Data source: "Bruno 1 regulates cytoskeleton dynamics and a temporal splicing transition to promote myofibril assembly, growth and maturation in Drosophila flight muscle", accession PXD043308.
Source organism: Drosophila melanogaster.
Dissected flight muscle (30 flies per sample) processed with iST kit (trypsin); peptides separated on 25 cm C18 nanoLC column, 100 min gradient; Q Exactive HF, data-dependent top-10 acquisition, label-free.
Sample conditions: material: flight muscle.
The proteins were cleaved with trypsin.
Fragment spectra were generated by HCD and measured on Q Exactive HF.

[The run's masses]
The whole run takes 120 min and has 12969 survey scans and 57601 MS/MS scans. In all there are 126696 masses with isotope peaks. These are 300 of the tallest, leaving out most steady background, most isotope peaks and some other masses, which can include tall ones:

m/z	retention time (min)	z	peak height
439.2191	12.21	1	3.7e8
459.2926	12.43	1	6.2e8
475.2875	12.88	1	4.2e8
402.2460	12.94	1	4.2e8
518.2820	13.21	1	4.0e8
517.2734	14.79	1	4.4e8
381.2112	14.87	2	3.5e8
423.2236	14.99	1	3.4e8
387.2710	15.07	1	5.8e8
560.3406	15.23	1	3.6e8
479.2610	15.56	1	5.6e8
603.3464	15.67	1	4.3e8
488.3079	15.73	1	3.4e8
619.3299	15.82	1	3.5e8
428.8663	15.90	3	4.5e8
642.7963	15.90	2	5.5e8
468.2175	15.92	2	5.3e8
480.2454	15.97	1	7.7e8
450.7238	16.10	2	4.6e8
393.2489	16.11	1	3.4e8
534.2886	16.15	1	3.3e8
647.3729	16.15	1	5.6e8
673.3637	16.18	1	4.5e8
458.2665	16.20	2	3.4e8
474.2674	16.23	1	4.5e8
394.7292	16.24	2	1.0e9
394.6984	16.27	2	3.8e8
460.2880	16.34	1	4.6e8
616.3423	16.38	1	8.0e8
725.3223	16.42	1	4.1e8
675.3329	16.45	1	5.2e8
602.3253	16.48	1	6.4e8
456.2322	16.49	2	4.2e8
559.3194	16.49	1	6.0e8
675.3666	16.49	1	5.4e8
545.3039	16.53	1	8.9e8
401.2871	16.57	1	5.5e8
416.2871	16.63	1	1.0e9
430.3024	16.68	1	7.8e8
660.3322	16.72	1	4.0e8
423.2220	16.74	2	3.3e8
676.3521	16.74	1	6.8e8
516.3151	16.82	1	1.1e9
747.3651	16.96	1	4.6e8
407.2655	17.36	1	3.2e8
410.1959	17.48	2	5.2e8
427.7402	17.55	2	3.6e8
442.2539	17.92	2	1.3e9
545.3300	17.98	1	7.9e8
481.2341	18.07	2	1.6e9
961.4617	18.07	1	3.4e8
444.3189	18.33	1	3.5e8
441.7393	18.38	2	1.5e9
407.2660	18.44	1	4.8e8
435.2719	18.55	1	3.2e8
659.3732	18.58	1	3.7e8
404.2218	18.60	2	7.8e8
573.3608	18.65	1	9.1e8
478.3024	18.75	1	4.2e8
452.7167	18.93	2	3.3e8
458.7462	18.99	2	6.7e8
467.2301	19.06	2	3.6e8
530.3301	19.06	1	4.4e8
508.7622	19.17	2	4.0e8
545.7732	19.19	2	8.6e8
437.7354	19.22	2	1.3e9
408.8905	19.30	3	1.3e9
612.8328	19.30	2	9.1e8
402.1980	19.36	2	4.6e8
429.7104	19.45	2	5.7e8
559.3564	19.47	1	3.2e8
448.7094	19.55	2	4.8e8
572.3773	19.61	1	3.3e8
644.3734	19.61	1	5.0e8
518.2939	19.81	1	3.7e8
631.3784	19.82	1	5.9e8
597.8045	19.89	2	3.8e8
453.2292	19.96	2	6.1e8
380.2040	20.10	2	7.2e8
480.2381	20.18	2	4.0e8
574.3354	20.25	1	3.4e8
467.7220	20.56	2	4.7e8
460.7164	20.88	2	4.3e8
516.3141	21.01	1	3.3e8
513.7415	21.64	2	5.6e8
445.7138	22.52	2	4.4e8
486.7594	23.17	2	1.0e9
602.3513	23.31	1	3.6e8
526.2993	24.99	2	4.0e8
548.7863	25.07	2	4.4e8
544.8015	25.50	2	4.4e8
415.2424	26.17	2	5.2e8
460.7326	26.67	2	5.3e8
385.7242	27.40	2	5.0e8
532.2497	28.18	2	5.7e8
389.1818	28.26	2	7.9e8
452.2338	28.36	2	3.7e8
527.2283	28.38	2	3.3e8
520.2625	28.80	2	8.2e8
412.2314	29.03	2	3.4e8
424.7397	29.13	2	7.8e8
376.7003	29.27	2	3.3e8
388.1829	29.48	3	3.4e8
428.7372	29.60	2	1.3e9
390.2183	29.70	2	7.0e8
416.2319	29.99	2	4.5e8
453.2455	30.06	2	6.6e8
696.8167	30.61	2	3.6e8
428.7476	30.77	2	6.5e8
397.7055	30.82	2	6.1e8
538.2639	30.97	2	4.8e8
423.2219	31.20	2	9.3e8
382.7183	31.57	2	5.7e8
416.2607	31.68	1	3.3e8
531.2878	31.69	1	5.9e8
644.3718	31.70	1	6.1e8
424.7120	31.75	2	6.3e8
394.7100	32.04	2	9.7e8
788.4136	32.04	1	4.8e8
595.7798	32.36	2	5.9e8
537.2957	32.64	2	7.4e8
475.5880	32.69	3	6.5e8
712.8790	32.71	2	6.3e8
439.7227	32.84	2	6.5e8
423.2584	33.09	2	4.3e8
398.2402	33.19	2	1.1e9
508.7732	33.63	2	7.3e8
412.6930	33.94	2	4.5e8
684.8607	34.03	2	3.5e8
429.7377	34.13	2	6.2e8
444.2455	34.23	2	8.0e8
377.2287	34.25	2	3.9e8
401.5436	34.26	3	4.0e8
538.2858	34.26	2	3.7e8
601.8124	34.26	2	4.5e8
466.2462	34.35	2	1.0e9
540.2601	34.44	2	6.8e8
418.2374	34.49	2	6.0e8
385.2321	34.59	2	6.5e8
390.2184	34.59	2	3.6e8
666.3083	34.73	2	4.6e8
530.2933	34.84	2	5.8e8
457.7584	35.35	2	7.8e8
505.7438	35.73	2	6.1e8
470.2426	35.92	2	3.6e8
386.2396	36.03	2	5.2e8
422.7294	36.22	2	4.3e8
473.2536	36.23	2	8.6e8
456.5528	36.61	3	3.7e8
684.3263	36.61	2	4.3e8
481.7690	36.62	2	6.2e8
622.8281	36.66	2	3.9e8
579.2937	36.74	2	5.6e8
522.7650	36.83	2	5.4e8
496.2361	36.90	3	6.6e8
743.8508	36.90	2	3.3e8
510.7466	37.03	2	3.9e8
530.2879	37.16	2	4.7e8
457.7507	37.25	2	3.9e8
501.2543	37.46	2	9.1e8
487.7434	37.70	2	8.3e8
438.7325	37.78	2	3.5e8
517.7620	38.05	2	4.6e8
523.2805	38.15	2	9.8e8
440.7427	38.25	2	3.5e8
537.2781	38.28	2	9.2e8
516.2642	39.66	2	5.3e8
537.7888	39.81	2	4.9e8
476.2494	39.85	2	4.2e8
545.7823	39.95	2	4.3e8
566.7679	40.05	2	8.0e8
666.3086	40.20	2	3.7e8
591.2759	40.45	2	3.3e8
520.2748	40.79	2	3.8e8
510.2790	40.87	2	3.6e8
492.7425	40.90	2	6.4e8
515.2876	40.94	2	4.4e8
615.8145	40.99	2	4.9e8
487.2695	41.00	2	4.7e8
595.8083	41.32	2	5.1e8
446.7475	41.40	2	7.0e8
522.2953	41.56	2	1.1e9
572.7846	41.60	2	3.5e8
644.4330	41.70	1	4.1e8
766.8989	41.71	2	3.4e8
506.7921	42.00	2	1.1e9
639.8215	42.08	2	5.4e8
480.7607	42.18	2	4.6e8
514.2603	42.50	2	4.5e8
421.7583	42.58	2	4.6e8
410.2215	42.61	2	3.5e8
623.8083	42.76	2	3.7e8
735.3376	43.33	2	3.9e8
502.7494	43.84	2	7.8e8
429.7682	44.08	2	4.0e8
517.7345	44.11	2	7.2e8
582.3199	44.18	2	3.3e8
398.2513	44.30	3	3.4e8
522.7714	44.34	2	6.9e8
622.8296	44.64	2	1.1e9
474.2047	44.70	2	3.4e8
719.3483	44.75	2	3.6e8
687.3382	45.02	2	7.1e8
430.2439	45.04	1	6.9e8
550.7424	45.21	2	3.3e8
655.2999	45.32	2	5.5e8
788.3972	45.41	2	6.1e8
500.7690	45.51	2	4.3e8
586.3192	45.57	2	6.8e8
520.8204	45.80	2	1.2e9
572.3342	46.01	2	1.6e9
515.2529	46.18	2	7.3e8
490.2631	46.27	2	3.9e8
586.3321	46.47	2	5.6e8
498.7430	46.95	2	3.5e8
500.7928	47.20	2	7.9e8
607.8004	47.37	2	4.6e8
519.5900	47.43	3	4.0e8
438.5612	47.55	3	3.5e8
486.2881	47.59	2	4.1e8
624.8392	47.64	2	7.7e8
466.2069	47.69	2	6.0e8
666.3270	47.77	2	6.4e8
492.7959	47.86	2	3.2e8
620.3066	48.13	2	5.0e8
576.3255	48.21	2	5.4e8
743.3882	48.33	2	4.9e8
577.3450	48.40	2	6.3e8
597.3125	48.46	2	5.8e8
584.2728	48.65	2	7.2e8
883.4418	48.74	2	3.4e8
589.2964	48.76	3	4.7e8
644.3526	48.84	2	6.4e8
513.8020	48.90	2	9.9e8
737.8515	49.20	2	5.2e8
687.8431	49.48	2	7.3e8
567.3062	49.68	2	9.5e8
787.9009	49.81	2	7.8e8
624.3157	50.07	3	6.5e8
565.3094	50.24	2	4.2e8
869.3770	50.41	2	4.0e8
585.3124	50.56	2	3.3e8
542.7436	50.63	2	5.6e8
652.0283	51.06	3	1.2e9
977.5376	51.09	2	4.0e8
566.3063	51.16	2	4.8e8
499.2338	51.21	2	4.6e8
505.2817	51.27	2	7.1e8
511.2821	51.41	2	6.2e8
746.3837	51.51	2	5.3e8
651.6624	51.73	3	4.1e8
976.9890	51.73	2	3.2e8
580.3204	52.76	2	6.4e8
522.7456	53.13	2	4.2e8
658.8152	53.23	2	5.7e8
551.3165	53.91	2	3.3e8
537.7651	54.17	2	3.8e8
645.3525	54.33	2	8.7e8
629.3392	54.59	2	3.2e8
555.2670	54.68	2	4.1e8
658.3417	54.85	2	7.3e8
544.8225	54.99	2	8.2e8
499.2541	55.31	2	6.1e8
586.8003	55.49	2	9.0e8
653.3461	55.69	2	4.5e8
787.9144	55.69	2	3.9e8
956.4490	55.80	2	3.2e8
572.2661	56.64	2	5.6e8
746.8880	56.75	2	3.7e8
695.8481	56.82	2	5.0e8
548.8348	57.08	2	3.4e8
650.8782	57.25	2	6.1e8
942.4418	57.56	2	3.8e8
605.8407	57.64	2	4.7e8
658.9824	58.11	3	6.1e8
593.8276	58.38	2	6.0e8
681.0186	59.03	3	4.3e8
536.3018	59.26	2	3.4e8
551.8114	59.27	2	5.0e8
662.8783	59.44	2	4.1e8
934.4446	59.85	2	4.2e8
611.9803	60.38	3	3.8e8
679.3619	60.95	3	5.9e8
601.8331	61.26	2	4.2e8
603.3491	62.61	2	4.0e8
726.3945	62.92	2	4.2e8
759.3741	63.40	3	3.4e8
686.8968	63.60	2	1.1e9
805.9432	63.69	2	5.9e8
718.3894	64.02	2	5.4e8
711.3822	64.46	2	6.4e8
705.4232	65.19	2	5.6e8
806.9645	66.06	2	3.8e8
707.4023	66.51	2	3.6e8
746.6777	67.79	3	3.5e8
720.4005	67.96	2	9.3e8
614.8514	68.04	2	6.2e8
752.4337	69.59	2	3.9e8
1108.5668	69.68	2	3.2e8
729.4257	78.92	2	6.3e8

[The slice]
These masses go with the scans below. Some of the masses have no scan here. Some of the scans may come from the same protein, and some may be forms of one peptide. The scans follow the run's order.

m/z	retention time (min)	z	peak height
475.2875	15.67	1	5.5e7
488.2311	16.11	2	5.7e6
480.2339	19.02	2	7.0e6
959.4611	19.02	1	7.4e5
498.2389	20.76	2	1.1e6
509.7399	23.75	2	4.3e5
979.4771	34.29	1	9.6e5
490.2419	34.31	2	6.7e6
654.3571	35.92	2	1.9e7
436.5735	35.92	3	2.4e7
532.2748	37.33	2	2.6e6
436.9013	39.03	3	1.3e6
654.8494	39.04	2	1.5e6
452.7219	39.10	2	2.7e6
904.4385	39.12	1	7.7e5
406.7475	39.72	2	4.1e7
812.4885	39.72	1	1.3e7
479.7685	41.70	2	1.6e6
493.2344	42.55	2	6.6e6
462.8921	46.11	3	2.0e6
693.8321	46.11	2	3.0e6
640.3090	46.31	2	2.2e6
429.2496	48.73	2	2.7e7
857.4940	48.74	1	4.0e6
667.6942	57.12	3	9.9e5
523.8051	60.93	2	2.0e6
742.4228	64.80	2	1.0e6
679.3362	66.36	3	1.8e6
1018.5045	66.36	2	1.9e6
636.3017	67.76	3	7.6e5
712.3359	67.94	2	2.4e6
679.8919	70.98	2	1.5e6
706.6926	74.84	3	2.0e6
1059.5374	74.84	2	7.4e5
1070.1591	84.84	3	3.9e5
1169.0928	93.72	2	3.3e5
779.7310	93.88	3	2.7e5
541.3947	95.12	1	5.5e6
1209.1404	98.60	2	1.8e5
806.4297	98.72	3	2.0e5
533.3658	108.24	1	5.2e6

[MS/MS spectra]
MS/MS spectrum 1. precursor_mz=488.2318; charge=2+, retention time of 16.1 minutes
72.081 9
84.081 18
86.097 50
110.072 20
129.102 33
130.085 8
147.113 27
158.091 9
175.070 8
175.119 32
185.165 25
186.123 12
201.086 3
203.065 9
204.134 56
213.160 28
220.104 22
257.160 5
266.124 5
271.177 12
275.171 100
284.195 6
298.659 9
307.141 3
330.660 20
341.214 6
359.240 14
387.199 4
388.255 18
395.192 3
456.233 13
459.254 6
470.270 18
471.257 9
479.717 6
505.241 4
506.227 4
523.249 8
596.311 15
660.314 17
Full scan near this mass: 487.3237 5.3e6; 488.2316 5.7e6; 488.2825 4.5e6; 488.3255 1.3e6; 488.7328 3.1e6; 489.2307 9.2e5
Leading candidate: DSIHQM[+15.9949]TK (confidence 99%)
Marked peaks:
y1 147.113
y3 395.192
y4 523.249
y5 660.314
y5²⁺ 330.660
y6²⁺ 387.199
b2 203.065
y1-H2O 129.102
y1-NH3 130.085
y4-CH4SO 459.254
y4-H2O 505.241
y4-NH3 506.227
y5-CH4SO 596.311
y5-CH4SO²⁺ 298.659
a2 175.070
precursor-CH4SO²⁺ 456.233
precursor-NH3²⁺ 479.717
imm K-NH3 84.081
imm L/I 86.097
imm H 110.072

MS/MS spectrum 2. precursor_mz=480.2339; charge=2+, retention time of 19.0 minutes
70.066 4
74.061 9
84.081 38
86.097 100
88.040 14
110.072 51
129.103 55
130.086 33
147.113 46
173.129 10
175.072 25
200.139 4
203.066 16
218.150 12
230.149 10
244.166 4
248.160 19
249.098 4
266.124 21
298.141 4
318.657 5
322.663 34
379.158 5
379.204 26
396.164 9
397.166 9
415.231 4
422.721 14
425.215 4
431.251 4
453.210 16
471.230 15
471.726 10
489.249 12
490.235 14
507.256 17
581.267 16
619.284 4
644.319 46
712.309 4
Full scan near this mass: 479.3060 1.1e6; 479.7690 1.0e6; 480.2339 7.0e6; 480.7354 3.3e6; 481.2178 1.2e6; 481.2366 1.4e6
Compared with scan 1, the neutral mass is about 16.00 Da lighter. The peaks in common include scan 1's b2 and y1. Moved by the same mass, divided by the ion's charge: that scan's y3 to 379.204, y4 to 507.256, y5 to 644.319, y5²⁺ to 322.663.
Leading candidate: DSIHQMTK (confidence 99%)
Marked peaks:
y1 147.113
y2 248.160
y3 379.204
y4 507.256
y5 644.319
y5²⁺ 322.663
y7²⁺ 422.721
b2 203.066
b4 453.210
b5 581.267
b6 712.309
y1-H2O 129.103
y1-NH3 130.086
y2-H2O 230.149
y4-H2O 489.249
y4-NH3 490.235
b3-H2O 298.141
a1 88.040
a2 175.072
a4 425.215
precursor-H2O²⁺ 471.230
precursor-NH3²⁺ 471.726
internal HQ 266.124
internal HQM 397.166
imm T 74.061
imm K-NH3 84.081
imm L/I 86.097
imm H 110.072

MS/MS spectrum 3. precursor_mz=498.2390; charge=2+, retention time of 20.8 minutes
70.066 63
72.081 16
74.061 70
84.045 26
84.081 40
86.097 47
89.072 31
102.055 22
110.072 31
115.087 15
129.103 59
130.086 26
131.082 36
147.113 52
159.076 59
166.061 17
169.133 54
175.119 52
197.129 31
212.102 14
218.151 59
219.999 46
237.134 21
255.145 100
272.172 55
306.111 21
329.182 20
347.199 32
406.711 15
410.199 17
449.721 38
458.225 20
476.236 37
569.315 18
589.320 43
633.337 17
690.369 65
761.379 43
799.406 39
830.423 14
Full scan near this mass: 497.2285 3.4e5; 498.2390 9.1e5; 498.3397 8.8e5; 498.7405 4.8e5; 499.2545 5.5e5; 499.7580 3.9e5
Leading candidate: TGM[+15.9949]TLEEAK (confidence 99%)
Marked peaks:
y1 147.113
y2 218.151
y4 476.236
y5 589.320
y6 690.369
b2 159.076
b3 306.111
y1-H2O 129.103
y1-NH3 130.086
y3-H2O 329.182
y4-H2O 458.225
y7-H2O²⁺ 410.199
y8-CH4SO 830.423
a1 74.061
a2 131.082
imm E-H2O 84.045
imm K-NH3 84.081
imm L/I 86.097
imm E 102.055

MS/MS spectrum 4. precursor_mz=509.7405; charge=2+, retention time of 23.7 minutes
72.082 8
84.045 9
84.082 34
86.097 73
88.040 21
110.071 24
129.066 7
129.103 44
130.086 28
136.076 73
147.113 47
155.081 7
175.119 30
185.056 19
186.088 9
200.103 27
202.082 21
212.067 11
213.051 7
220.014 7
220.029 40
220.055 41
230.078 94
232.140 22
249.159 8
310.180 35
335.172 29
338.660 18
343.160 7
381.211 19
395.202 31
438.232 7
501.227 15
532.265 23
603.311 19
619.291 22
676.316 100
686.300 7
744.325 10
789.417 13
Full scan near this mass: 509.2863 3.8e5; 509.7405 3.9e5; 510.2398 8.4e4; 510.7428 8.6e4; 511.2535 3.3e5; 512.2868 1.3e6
Leading candidate: DNLGSHYGR (confidence 99%)
Marked peaks:
y1 175.119
y2 232.140
y3 395.202
y4 532.265
y5 619.291
y6 676.316
y6²⁺ 338.660
b2 230.078
b3 343.160
b2-H2O 212.067
b2-NH3 213.051
a1 88.040
a2 202.082
precursor-NH3²⁺ 501.227
imm L/I 86.097
imm H 110.071
imm Y 136.076

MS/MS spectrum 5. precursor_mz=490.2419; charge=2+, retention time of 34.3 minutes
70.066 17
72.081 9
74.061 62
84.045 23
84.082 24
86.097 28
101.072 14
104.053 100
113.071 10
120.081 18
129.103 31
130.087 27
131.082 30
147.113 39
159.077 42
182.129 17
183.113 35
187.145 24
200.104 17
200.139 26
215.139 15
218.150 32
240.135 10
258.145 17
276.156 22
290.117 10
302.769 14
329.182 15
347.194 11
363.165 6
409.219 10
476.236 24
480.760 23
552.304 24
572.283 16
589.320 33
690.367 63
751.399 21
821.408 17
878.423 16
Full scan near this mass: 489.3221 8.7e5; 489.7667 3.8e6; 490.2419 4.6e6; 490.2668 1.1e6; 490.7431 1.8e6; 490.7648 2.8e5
Against scan 3, the neutral mass is about 15.99 Da lighter. Shared peaks include that scan's b2, y1, y2, y4, y5 and y6. Shifted by that mass: scan 3's b3 to 290.117.
Leading candidate: TGMTLEEAK (confidence 99%)
Marked peaks:
y1 147.113
y2 218.150
y3 347.194
y4 476.236
y5 589.320
y6 690.367
y7 821.408
y8 878.423
b2 159.077
b3 290.117
y1-H2O 129.103
y1-NH3 130.087
y2-H2O 200.139
y3-H2O 329.182
a1 74.061
a2 131.082
internal TL-CO 187.145
internal TL 215.139
imm E-H2O 84.045
imm K-NH3 84.082
imm L/I 86.097
imm M 104.053

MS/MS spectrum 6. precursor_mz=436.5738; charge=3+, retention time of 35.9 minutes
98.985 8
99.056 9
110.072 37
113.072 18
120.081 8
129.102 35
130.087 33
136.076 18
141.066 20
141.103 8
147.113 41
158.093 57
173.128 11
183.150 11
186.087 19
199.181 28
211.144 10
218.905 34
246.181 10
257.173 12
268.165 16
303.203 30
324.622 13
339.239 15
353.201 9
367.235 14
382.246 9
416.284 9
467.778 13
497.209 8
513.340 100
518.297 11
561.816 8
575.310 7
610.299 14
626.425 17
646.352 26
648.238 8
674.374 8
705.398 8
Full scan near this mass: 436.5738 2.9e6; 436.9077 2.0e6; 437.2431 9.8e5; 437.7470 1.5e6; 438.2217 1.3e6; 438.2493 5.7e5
Leading candidate: NASTGNHIPIGVK (confidence 99%)
Marked peaks:
y1 147.113
y2 246.181
y3 303.203
y4 416.284
y5 513.340
y5²⁺ 257.173
y6 626.425
y7²⁺ 382.246
y9²⁺ 467.778
y10²⁺ 518.297
y11²⁺ 561.816
b2 186.087
y1-H2O 129.102
y1-NH3 130.087
a2 158.093
internal IP-CO 183.150
internal IP 211.144
internal PIG 268.165
internal PIGV 367.235
imm H 110.072

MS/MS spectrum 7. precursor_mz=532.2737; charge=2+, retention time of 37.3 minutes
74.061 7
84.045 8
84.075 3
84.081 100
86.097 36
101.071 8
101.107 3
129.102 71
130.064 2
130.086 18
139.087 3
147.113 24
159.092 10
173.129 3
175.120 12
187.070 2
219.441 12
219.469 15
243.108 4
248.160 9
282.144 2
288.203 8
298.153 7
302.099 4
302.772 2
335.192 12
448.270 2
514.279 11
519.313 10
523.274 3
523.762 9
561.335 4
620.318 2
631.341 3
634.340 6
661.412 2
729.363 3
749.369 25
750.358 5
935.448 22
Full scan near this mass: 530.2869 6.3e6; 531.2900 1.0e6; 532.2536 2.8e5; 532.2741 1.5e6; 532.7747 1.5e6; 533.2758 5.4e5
Leading candidate: KWDDALSTK (confidence 99%)
Marked peaks:
y1 147.113
y2 248.160
y3 335.192
y5 519.313
y6 634.340
y7 749.369
y8 935.448
b6 729.363
y1-H2O 129.102
y1-NH3 130.086
b2-NH3 298.153
a1 101.107
precursor-H2O²⁺ 523.274
precursor-NH3²⁺ 523.762
internal DA 187.070
internal DDA 302.099
imm T 74.061
imm K-NH3 84.081
imm L/I 86.097
imm W 159.092

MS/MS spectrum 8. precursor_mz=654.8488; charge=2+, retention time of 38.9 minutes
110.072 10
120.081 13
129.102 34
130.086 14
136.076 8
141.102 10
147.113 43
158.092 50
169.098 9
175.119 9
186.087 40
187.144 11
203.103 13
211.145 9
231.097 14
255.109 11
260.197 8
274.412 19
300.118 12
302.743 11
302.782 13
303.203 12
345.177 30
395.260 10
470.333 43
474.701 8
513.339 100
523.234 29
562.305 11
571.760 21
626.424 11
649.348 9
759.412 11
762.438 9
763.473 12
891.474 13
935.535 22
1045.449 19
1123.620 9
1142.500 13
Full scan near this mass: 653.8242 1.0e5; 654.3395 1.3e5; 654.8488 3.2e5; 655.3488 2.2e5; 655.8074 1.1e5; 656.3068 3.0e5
Against scan 6, this peptide measures about 0.98 Da heavier. Shared peaks include scan 6's b2, y1, y3, y5 and y6. Shifted by that mass, divided by the ion's charge: scan 6's y11²⁺ to 562.305.
Leading candidate: NASTGN[+0.9840]HIPIGVK (confidence 98%)
Marked peaks:
y1 147.113
y3 303.203
y5 513.339
y6 626.424
y9 935.535
y11 1123.620
y11²⁺ 562.305
b2 186.087
y1-H2O 129.102
y1-NH3 130.086
b3-H2O 255.109
a2 158.092
internal IP 211.145
imm H 110.072

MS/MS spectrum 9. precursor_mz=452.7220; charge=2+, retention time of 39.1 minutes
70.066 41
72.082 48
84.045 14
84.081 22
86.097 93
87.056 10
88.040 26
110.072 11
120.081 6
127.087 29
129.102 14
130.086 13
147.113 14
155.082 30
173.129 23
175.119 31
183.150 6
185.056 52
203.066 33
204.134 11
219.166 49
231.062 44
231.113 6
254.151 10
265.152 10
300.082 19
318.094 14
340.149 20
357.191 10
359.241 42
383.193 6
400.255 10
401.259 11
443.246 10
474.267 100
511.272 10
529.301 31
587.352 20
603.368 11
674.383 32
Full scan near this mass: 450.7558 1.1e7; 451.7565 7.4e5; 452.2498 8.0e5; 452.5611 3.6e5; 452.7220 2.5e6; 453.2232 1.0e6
Leading candidate: DDSIDAIR (confidence 99%)
Marked peaks:
y1 175.119
y3 359.241
y4 474.267
y5 587.352
y6 674.383
b2 231.062
b3 318.094
b3-H2O 300.082
a1 88.040
a2 203.066
imm L/I 86.097

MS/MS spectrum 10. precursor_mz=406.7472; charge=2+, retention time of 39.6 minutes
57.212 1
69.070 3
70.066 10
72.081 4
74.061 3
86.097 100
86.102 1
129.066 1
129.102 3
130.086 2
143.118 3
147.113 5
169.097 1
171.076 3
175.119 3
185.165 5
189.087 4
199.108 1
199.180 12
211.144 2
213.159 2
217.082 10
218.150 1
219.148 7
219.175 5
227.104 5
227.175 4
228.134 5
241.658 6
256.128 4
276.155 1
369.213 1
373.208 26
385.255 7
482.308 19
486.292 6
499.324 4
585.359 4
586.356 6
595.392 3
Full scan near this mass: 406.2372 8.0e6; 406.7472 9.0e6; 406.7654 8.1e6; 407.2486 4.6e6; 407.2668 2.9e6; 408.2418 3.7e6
Leading candidate: GGIVLPEK (confidence 99%)
Marked peaks:
y1 147.113
y2 276.155
y3 373.208
y4 486.292
y5 585.359
b3 228.134
y1-H2O 129.102
y1-NH3 130.086
internal IV-CO 185.165
internal PE-CO 199.108
internal LP 211.144
internal IV 213.159
internal PE 227.104
imm P 70.066
imm V 72.081
imm L/I 86.097

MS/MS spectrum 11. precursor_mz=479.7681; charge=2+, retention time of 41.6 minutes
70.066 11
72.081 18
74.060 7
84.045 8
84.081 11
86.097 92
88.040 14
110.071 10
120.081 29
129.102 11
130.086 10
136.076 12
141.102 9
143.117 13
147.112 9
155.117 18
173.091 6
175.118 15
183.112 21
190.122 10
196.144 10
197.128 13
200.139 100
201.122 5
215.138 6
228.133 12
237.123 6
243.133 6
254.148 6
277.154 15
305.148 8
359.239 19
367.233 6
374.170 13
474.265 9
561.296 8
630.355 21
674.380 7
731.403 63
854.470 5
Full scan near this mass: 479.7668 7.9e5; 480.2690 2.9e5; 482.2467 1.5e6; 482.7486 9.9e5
Leading candidate: NITGVDIAR (confidence 99%)
Marked peaks:
y1 175.118
y3 359.239
y4 474.265
y6 630.355
y7 731.403
b2 228.133
a2 200.139
internal IT-H2O 197.128
internal IT 215.138
imm V 72.081
imm T 74.060
imm L/I 86.097
imm D 88.040

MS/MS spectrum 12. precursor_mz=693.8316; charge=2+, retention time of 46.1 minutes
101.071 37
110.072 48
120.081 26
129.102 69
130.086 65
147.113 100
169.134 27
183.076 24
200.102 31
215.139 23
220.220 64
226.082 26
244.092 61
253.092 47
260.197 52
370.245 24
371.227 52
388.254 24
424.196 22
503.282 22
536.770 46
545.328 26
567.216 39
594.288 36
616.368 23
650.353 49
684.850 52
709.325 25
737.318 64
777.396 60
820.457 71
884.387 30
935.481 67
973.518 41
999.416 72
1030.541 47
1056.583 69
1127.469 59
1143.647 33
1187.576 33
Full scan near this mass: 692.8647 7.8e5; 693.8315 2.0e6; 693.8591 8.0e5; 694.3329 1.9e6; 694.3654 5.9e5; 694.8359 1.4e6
Leading candidate: AQDHDGIFDQLK (confidence 90%)
Marked peaks:
y1 147.113
y2 260.197
y3 388.254
y4 503.282
y5 650.353
y7 820.457
y8 935.481
y9²⁺ 536.770
y10 1187.576
y10²⁺ 594.288
b2 200.102
b5 567.216
b7 737.318
b8 884.387
b9 999.416
b10 1127.469
y1-H2O 129.102
y1-NH3 130.086
y3-H2O 370.245
y3-NH3 371.227
b2-NH3 183.076
a7 709.325
internal QD 244.092
internal DH 253.092
imm Q 101.071
imm H 110.072
imm F 120.081

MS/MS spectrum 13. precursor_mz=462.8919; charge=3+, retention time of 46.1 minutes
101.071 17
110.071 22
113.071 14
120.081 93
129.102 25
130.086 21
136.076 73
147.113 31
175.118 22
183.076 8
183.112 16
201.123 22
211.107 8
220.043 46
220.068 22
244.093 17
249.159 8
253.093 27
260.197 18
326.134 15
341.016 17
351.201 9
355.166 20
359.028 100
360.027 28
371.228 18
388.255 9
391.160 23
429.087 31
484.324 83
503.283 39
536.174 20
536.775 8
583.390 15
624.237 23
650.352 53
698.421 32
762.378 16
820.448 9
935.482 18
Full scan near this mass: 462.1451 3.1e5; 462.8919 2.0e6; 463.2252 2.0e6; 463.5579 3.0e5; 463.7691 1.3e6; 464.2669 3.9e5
The same neutral mass as scan 12, at another charge and at about the same time. Shared peaks include that scan's y1, y2, y3, y4, y5, y7, y8 and y9²⁺.
Leading candidate: AQDHDGIFDQLK (confidence 99%)
Marked peaks:
y1 147.113
y2 260.197
y3 388.255
y4 503.283
y5 650.352
y7 820.448
y8 935.482
y9²⁺ 536.775
b6 624.237
y1-H2O 129.102
y1-NH3 130.086
y3-NH3 371.228
b2-NH3 183.076
internal FDQ 391.160
imm Q 101.071
imm H 110.071
imm F 120.081

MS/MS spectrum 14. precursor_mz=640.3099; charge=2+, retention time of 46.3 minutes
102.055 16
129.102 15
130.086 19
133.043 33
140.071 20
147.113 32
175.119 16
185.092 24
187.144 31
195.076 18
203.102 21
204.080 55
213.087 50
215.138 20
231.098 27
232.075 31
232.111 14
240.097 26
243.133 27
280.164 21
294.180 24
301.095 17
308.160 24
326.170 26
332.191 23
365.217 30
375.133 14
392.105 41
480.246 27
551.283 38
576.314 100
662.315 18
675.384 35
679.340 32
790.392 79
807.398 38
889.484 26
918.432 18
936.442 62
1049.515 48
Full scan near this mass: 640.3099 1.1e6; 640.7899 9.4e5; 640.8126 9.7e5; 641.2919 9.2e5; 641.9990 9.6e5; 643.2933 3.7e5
Leading candidate: ETIEQQADAFK (confidence 99%)
Marked peaks:
y1 147.113
y2 294.180
y3 365.217
y4 480.246
y5 551.283
y6 679.340
y7 807.398
y8 936.442
y9 1049.515
b2 231.098
y1-H2O 129.102
y1-NH3 130.086
y6-NH3 662.315
y8-H2O 918.432
b2-H2O 213.087
b3-H2O 326.170
a1 102.055
a2 203.102
internal TI-CO 187.144
internal TI 215.138
internal IE 243.133
Likely co-fragmented peptide: C[+57.0215]AC[+57.0215]VDVPFGGAK (2+), giving b2 232.075, y4 332.191, b3 392.105, y6 576.314, y7 675.384

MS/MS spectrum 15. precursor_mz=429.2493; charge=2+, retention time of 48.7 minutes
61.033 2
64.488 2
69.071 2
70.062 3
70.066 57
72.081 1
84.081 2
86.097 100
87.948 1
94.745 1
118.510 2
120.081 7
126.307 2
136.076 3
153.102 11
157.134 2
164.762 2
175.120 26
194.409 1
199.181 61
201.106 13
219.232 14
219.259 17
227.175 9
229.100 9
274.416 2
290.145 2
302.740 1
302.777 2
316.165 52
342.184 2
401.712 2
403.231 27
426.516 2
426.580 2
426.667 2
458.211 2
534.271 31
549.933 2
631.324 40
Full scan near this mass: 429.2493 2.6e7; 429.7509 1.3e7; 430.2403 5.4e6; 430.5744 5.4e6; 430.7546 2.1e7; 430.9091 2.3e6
Leading candidate: IIPMLDR (confidence 95%)
Marked peaks:
y1 175.120
y2 290.145
y3 403.231
y4 534.271
y5 631.324
y5²⁺ 316.165
b2 227.175
a2 199.181
internal PM-CO 201.106
internal PM 229.100
internal IPM 342.184
imm P 70.066
imm L/I 86.097

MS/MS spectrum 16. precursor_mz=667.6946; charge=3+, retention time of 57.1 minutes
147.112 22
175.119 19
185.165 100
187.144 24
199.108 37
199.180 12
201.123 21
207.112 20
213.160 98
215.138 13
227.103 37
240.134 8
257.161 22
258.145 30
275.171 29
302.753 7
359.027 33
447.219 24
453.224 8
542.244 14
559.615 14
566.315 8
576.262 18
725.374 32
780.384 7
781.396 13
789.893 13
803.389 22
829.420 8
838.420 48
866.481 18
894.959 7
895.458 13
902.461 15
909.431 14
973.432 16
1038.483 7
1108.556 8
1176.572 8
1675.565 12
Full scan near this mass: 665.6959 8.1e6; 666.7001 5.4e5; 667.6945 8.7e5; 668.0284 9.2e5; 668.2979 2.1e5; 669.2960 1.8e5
Leading candidate: VLLPEFGGTK[+57.0215]VNLEGDQK (confidence 70%)
Marked peaks:
y1 147.112
y2 275.171
y4 447.219
y5 576.262
y7 803.389
y8 902.461
y13²⁺ 725.374
y14²⁺ 789.893
y15²⁺ 838.420
y16²⁺ 894.959
b2 213.160
y2-H2O 257.161
y2-NH3 258.145
y15-H2O²⁺ 829.420
a2 185.165
internal PE-CO 199.108
internal PE 227.103
y16²⁺ isotope 895.458

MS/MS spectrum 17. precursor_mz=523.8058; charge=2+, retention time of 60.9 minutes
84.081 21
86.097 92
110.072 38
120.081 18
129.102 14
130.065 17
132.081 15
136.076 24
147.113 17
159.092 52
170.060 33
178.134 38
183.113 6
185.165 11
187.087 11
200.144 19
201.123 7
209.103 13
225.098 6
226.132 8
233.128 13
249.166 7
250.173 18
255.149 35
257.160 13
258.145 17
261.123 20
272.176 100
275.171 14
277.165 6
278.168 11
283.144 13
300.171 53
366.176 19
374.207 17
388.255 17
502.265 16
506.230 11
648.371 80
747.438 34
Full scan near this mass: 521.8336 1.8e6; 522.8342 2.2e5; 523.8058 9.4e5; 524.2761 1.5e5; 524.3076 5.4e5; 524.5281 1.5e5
Leading candidate: WLVPYLQK (confidence 99%)
Marked peaks:
y1 147.113
y2 275.171
y3 388.255
y5 648.371
y6 747.438
b2 300.171
y1-H2O 129.102
y2-H2O 257.160
y2-NH3 258.145
a2 272.176
internal PY-CO 233.128
internal PY 261.123
internal PYL 374.207
internal PYLQ 502.265
imm K-NH3 84.081
imm L/I 86.097
imm Y 136.076
imm W 159.092

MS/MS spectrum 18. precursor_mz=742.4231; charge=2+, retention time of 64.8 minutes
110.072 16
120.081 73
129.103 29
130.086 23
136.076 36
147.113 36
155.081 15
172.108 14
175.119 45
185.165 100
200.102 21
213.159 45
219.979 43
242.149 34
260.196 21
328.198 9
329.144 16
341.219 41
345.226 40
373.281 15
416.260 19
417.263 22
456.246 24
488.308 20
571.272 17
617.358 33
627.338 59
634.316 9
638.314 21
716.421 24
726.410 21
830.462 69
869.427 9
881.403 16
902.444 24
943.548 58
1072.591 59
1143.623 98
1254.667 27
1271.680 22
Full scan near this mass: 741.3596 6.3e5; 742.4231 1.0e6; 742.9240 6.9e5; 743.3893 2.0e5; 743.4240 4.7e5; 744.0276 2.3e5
Leading candidate: VLQAELNVEDIIK (confidence 99%)
Marked peaks:
y1 147.113
y2 260.196
y3 373.281
y4 488.308
y5 617.358
y6 716.421
y7 830.462
y8 943.548
y9 1072.591
y10 1143.623
y11 1271.680
b2 213.159
b3 341.219
y1-H2O 129.103
y1-NH3 130.086
y11-NH3 1254.667
y11-H2O²⁺ 627.338
a2 185.165
internal QA-CO 172.108
internal QA 200.102
internal LQ 242.149
internal QAE 329.144
internal ELNV 456.246

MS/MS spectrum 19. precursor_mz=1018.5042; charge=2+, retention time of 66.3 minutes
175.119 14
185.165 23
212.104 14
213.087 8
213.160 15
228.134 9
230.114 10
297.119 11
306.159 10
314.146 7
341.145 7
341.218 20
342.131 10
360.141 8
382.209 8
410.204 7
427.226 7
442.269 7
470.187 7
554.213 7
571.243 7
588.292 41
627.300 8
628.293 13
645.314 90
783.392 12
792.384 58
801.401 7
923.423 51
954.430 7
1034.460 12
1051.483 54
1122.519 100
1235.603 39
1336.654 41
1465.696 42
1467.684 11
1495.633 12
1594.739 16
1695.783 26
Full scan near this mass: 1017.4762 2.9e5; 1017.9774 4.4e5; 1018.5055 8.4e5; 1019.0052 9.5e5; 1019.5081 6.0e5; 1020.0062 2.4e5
Leading candidate: LVQTEETLAQMFGPGQMR (confidence 99%)
Marked peaks:
y1 175.119
y2 306.159
y5 588.292
y6 645.314
y7 792.384
y8 923.423
y9 1051.483
y10 1122.519
y11 1235.603
y12 1336.654
y13 1465.696
y14 1594.739
y15 1695.783
b2 213.160
b3 341.218
b4 442.269
b7 801.401
y6-NH3 628.293
y9-NH3 1034.460
b7-H2O 783.392
a2 185.165
internal GPG 212.104
internal VQ 228.134
internal QT 230.114
internal TEE-H2O 342.131
internal TEE 360.141

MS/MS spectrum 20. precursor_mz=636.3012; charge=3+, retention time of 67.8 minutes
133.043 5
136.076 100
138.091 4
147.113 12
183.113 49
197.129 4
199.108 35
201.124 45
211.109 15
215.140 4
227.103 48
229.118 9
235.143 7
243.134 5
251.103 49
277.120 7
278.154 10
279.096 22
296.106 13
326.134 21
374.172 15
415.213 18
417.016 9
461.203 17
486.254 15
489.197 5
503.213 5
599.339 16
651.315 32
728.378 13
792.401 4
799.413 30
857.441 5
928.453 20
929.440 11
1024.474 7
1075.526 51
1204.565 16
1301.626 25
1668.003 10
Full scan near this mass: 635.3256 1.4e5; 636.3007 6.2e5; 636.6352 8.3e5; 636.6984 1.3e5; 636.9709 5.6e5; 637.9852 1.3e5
Leading candidate: EVDYVPEFEAELAHMK (confidence 99%)
Marked peaks:
y1 147.113
y2 278.154
y3 415.213
y4 486.254
y5 599.339
y6 728.378
y7 799.413
y8 928.453
y9 1075.526
y10 1204.565
y11 1301.626
y11²⁺ 651.315
b2 229.118
b2-H2O 211.109
b3-H2O 326.134
b4-H2O 489.197
a2 201.124
internal VP 197.129
internal PE-CO 199.108
internal EL-CO 215.140
internal PE 227.103
internal EL 243.134
internal DY-CO 251.103
internal EF 277.120
internal DY 279.096
internal PEF 374.172
internal PEFE 503.213
imm Y 136.076

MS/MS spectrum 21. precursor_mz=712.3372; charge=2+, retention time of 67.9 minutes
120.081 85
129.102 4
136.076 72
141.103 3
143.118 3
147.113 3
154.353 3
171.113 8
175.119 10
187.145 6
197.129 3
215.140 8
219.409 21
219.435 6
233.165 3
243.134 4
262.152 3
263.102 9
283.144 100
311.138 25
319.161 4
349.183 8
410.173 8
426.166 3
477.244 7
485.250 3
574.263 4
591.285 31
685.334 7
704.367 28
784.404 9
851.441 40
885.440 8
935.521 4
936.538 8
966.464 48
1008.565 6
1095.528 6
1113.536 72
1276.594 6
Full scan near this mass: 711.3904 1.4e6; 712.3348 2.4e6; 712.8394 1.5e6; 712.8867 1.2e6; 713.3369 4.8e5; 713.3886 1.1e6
Leading candidate: FYFDFLNQSSR (confidence 99%)
Marked peaks:
y1 175.119
y2 262.152
y3 349.183
y4 477.244
y5 591.285
y6 704.367
y7 851.441
y8 966.464
y9 1113.536
y10 1276.594
b2 311.138
y5-NH3 574.263
y9-H2O 1095.528
a2 283.144
internal FD 263.102
internal FDF 410.173
internal YFD 426.166
imm F 120.081
imm Y 136.076

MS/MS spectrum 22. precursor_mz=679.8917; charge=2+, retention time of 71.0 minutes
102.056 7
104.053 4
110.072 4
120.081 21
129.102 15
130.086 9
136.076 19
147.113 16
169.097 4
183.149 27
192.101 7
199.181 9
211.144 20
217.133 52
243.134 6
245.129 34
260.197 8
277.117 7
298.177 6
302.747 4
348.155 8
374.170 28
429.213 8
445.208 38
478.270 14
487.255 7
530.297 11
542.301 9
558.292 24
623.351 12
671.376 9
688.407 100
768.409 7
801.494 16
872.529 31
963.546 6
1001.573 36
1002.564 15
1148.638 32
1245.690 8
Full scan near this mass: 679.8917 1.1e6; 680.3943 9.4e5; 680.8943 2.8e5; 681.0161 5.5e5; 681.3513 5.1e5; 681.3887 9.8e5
Leading candidate: IPFEAIPISMLK (confidence 99%)
Marked peaks:
y1 147.113
y2 260.197
y4 478.270
y6 688.407
y7 801.494
y8 872.529
y9 1001.573
y10 1148.638
y11 1245.690
y11²⁺ 623.351
b2 211.144
b4 487.255
b5 558.292
b6 671.376
y1-H2O 129.102
y1-NH3 130.086
a2 183.149
a5 530.297
internal PF-CO 217.133
internal PF 245.129
internal FE 277.117
internal PIS 298.177
internal FEA 348.155
internal PFE 374.170
internal PISM 429.213
internal PFEA 445.208
internal PISML 542.301
imm E 102.056
imm M 104.053
imm F 120.081

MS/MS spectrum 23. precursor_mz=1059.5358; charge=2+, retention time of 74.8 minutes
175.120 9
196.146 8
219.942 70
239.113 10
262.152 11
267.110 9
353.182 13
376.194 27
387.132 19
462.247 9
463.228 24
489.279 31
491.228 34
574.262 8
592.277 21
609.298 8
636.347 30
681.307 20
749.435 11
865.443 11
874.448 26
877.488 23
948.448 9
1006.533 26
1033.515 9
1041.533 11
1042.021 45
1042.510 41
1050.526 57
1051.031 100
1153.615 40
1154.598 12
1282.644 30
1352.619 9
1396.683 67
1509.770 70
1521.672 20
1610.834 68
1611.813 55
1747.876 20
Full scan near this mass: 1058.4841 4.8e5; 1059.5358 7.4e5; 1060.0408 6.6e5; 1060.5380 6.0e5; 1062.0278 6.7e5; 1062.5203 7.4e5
Leading candidate: QLEHTLNEFEQLFLNSR (confidence 99%)
Marked peaks:
y1 175.120
y2 262.152
y3 376.194
y4 489.279
y5 636.347
y6 749.435
y7 877.488
y8 1006.533
y9 1153.615
y10 1282.644
y11 1396.683
y12 1509.770
y13 1610.834
y14 1747.876
y14²⁺ 874.448
b5 609.298
y14-H2O²⁺ 865.443
b3-H2O 353.182
b4-NH3 491.228
b5-NH3 592.277
b8-NH3 948.448
b11-NH3 1352.619
precursor-H2O²⁺ 1050.526
precursor-NH3²⁺ 1051.031
internal HT 239.113
internal EH 267.110

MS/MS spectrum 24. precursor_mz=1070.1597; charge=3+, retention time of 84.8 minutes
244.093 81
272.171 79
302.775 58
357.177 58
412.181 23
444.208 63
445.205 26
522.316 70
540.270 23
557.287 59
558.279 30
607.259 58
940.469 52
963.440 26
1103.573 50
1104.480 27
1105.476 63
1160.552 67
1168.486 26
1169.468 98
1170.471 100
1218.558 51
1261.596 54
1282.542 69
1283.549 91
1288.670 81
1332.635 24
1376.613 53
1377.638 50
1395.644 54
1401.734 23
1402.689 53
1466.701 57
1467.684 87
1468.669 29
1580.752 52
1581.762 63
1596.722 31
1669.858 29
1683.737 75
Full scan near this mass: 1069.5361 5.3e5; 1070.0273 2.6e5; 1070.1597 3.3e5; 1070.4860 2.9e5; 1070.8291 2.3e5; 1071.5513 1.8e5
Leading candidate: SLIDM[+15.9949]YSEVLDELSGYDTGYTMADHLPR as its M+1 isotope (confidence 90%)
Marked peaks:
y2 272.171
y4 522.316
y8 940.469
y10 1160.552
y11 1261.596
y12 1376.613
y14 1596.722
y15 1683.737
y17²⁺ 963.440
b26²⁺ 1468.669

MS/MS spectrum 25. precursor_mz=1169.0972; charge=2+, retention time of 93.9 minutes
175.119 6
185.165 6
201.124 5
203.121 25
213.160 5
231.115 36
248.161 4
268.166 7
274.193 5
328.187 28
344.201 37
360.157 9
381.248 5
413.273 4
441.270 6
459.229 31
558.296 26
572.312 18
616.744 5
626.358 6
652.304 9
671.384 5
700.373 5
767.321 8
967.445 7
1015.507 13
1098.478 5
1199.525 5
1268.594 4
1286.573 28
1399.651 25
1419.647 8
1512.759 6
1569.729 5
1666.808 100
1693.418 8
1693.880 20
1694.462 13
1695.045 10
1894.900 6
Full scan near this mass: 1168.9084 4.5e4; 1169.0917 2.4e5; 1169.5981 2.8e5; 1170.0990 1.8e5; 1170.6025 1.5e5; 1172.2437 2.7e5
Leading candidate: MVLVDLPGIISTMTVDMASDTK (confidence 99%)
Marked peaks:
y2 248.161
y6 652.304
y7 767.321
y9 967.445
y10 1098.478
y11 1199.525
y12 1286.573
y13 1399.651
y15 1569.729
y16 1666.808
y18 1894.900
b2 231.115
b3 344.201
b5 558.296
b6 671.384
a2 203.121
internal VL-CO 185.165
internal IS 201.124
internal VL 213.160
internal LPG 268.166
internal LVD 328.187
internal LPGI 381.248
internal LVDL 441.270

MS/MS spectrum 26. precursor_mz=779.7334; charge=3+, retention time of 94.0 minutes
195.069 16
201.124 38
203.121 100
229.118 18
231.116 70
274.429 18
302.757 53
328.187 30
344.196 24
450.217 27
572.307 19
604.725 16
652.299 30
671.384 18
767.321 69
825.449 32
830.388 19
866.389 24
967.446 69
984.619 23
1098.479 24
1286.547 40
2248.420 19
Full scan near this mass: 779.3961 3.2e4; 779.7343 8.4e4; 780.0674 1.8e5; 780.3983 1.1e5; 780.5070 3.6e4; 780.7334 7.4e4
The same neutral mass as scan 25, in a different charge state and at about the same time. Recurring here: scan 25's b2, b3, b6, y6, y7, y9, y10 and y12.
Leading candidate: MVLVDLPGIISTMTVDMASDTK (confidence 99%)
Marked peaks:
y4 450.217
y6 652.299
y7 767.321
y8 866.389
y9 967.446
y10 1098.479
y12 1286.547
b2 231.116
b3 344.196
b6 671.384
b8 825.449
a2 203.121
internal IS 201.124
internal DL 229.118
internal LVD 328.187

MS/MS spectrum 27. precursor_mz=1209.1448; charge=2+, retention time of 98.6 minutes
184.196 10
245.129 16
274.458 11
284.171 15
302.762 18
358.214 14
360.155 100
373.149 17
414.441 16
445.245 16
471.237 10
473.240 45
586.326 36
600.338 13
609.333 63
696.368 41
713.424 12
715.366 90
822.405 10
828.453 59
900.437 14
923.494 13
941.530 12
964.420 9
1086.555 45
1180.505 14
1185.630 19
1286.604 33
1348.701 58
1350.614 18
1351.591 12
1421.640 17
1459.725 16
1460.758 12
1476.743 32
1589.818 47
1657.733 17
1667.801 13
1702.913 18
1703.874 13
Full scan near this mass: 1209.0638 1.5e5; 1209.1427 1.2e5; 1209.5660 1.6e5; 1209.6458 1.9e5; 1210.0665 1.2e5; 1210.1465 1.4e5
Leading candidate: DPFILEILQYVYNISPEVHK (confidence 99%)
Marked peaks:
y2 284.171
y5 609.333
y6 696.368
y8 923.494
y9 1086.555
y10 1185.630
y11 1348.701
y12 1476.743
y13 1589.818
y14 1702.913
b3 360.155
b4 473.240
b5 586.326
b6 715.366
b7 828.453
b8 941.530
y12-NH3 1459.725
b14-H2O 1703.874
a4 445.245
internal PF 245.129
internal PFI 358.214
internal PFILE 600.338
internal PFILEI 713.424

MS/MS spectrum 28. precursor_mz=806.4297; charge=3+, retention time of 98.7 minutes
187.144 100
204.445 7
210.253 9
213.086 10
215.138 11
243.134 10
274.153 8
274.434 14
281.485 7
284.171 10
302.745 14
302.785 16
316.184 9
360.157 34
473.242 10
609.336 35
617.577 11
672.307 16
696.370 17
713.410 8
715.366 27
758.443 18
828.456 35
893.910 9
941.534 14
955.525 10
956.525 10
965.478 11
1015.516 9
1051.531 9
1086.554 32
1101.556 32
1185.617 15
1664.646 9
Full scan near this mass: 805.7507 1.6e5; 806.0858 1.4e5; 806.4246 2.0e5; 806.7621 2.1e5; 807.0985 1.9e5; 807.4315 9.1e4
The same neutral mass as scan 27, at another charge and at about the same time. Recurring here: scan 27's b6, b7, b8, y2, y5, y6, y9 and y10.
Leading candidate: DPFILEILQYVYNISPEVHK (confidence 99%)
Marked peaks:
y2 284.171
y5 609.336
y6 696.370
y9 1086.554
y10 1185.617
b2 213.086
b3 360.157
b4 473.242
b6 715.366
b7 828.456
b8 941.534
internal LE-CO 215.138
internal LE 243.134

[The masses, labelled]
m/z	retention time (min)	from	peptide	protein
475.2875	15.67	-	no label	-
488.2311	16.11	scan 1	DSIHQM[+15.9949]TK	Opa1
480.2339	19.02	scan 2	DSIHQMTK	Opa1
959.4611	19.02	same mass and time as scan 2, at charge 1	DSIHQMTK	Opa1
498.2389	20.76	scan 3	TGM[+15.9949]TLEEAK	blp
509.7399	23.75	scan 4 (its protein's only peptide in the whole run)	DNLGSHYGR	Solute carrier family 12 member 9 (Q9VJ75) (rests on one peptide)
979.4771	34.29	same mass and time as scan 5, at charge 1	TGMTLEEAK	blp
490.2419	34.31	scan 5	TGMTLEEAK	blp
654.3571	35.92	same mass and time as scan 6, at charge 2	NASTGNHIPIGVK	10 kDa heat shock protein, mitochondrial (Q9VU35)
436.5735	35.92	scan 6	NASTGNHIPIGVK	10 kDa heat shock protein, mitochondrial (Q9VU35)
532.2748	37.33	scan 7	KWDDALSTK	Opa1
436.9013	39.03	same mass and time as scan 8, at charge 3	NASTGN[+0.9840]HIPIGVK	10 kDa heat shock protein, mitochondrial (Q9VU35)
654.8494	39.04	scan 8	NASTGN[+0.9840]HIPIGVK	10 kDa heat shock protein, mitochondrial (Q9VU35)
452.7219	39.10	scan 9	DDSIDAIR	Opa1
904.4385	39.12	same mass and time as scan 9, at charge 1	DDSIDAIR	Opa1
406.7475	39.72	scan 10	GGIVLPEK	10 kDa heat shock protein, mitochondrial (Q9VU35)
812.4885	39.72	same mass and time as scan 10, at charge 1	GGIVLPEK	10 kDa heat shock protein, mitochondrial (Q9VU35)
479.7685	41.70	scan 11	NITGVDIAR	Flo1
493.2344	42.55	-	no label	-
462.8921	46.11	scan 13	AQDHDGIFDQLK	Opa1
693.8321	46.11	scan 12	AQDHDGIFDQLK	Opa1
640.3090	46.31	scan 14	ETIEQQADAFK	Opa1
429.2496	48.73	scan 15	IIPMLDR	10 kDa heat shock protein, mitochondrial (Q9VU35)
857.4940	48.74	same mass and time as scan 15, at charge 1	IIPMLDR	10 kDa heat shock protein, mitochondrial (Q9VU35)
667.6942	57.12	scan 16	VLLPEFGGTK[+57.0215]VNLEGDQK (uncertain)	10 kDa heat shock protein, mitochondrial (Q9VU35), if the peptide is right
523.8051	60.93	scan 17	WLVPYLQK	GstT4
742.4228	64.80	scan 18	VLQAELNVEDIIK	Ccdc58
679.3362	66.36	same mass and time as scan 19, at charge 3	LVQTEETLAQMFGPGQMR	Opa1
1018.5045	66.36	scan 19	LVQTEETLAQMFGPGQMR	Opa1
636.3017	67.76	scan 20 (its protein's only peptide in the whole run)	EVDYVPEFEAELAHMK	RH01675p (Q8MRA1) (rests on one peptide)
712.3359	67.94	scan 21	FYFDFLNQSSR	GstT4
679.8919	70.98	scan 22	IPFEAIPISMLK	GstT4
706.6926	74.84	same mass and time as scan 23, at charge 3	QLEHTLNEFEQLFLNSR	GstT4
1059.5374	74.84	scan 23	QLEHTLNEFEQLFLNSR	GstT4
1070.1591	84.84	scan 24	SLIDM[+15.9949]YSEVLDELSGYDTGYTMADHLPR as its M+1 isotope	Opa1
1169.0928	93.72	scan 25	MVLVDLPGIISTMTVDMASDTK	Opa1
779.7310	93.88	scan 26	MVLVDLPGIISTMTVDMASDTK	Opa1
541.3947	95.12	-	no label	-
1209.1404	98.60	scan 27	DPFILEILQYVYNISPEVHK	Vha13
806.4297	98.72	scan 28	DPFILEILQYVYNISPEVHK	Vha13
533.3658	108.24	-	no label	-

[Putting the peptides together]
- Scans 1, 2, 7, 9, 12, 13, 14, 19, 24, 25 and 26: 8 peptides of Dynamin-like GTPase OPA1, mitochondrial (Opa1, A1Z9N0). These scans cover residues 274-301, 405-434, 519-526, 569-579, 626-634, 702-713 and 768-785 of its 972 residues.
- Scans 6, 8, 10 and 15: 3 peptides of 10 kDa heat shock protein, mitochondrial (Dmel\CG11267, Q9VU35). These scans cover residues 8-14, 28-35 and 54-66 of its 103 residues. Scan 16 may belong here too.
- Scans 17, 21, 22 and 23: 4 peptides of GH16740p (GstT4, Q8MRM0). These scans cover residues 7-17, 28-39, 121-128 and 142-158 of its 237 residues.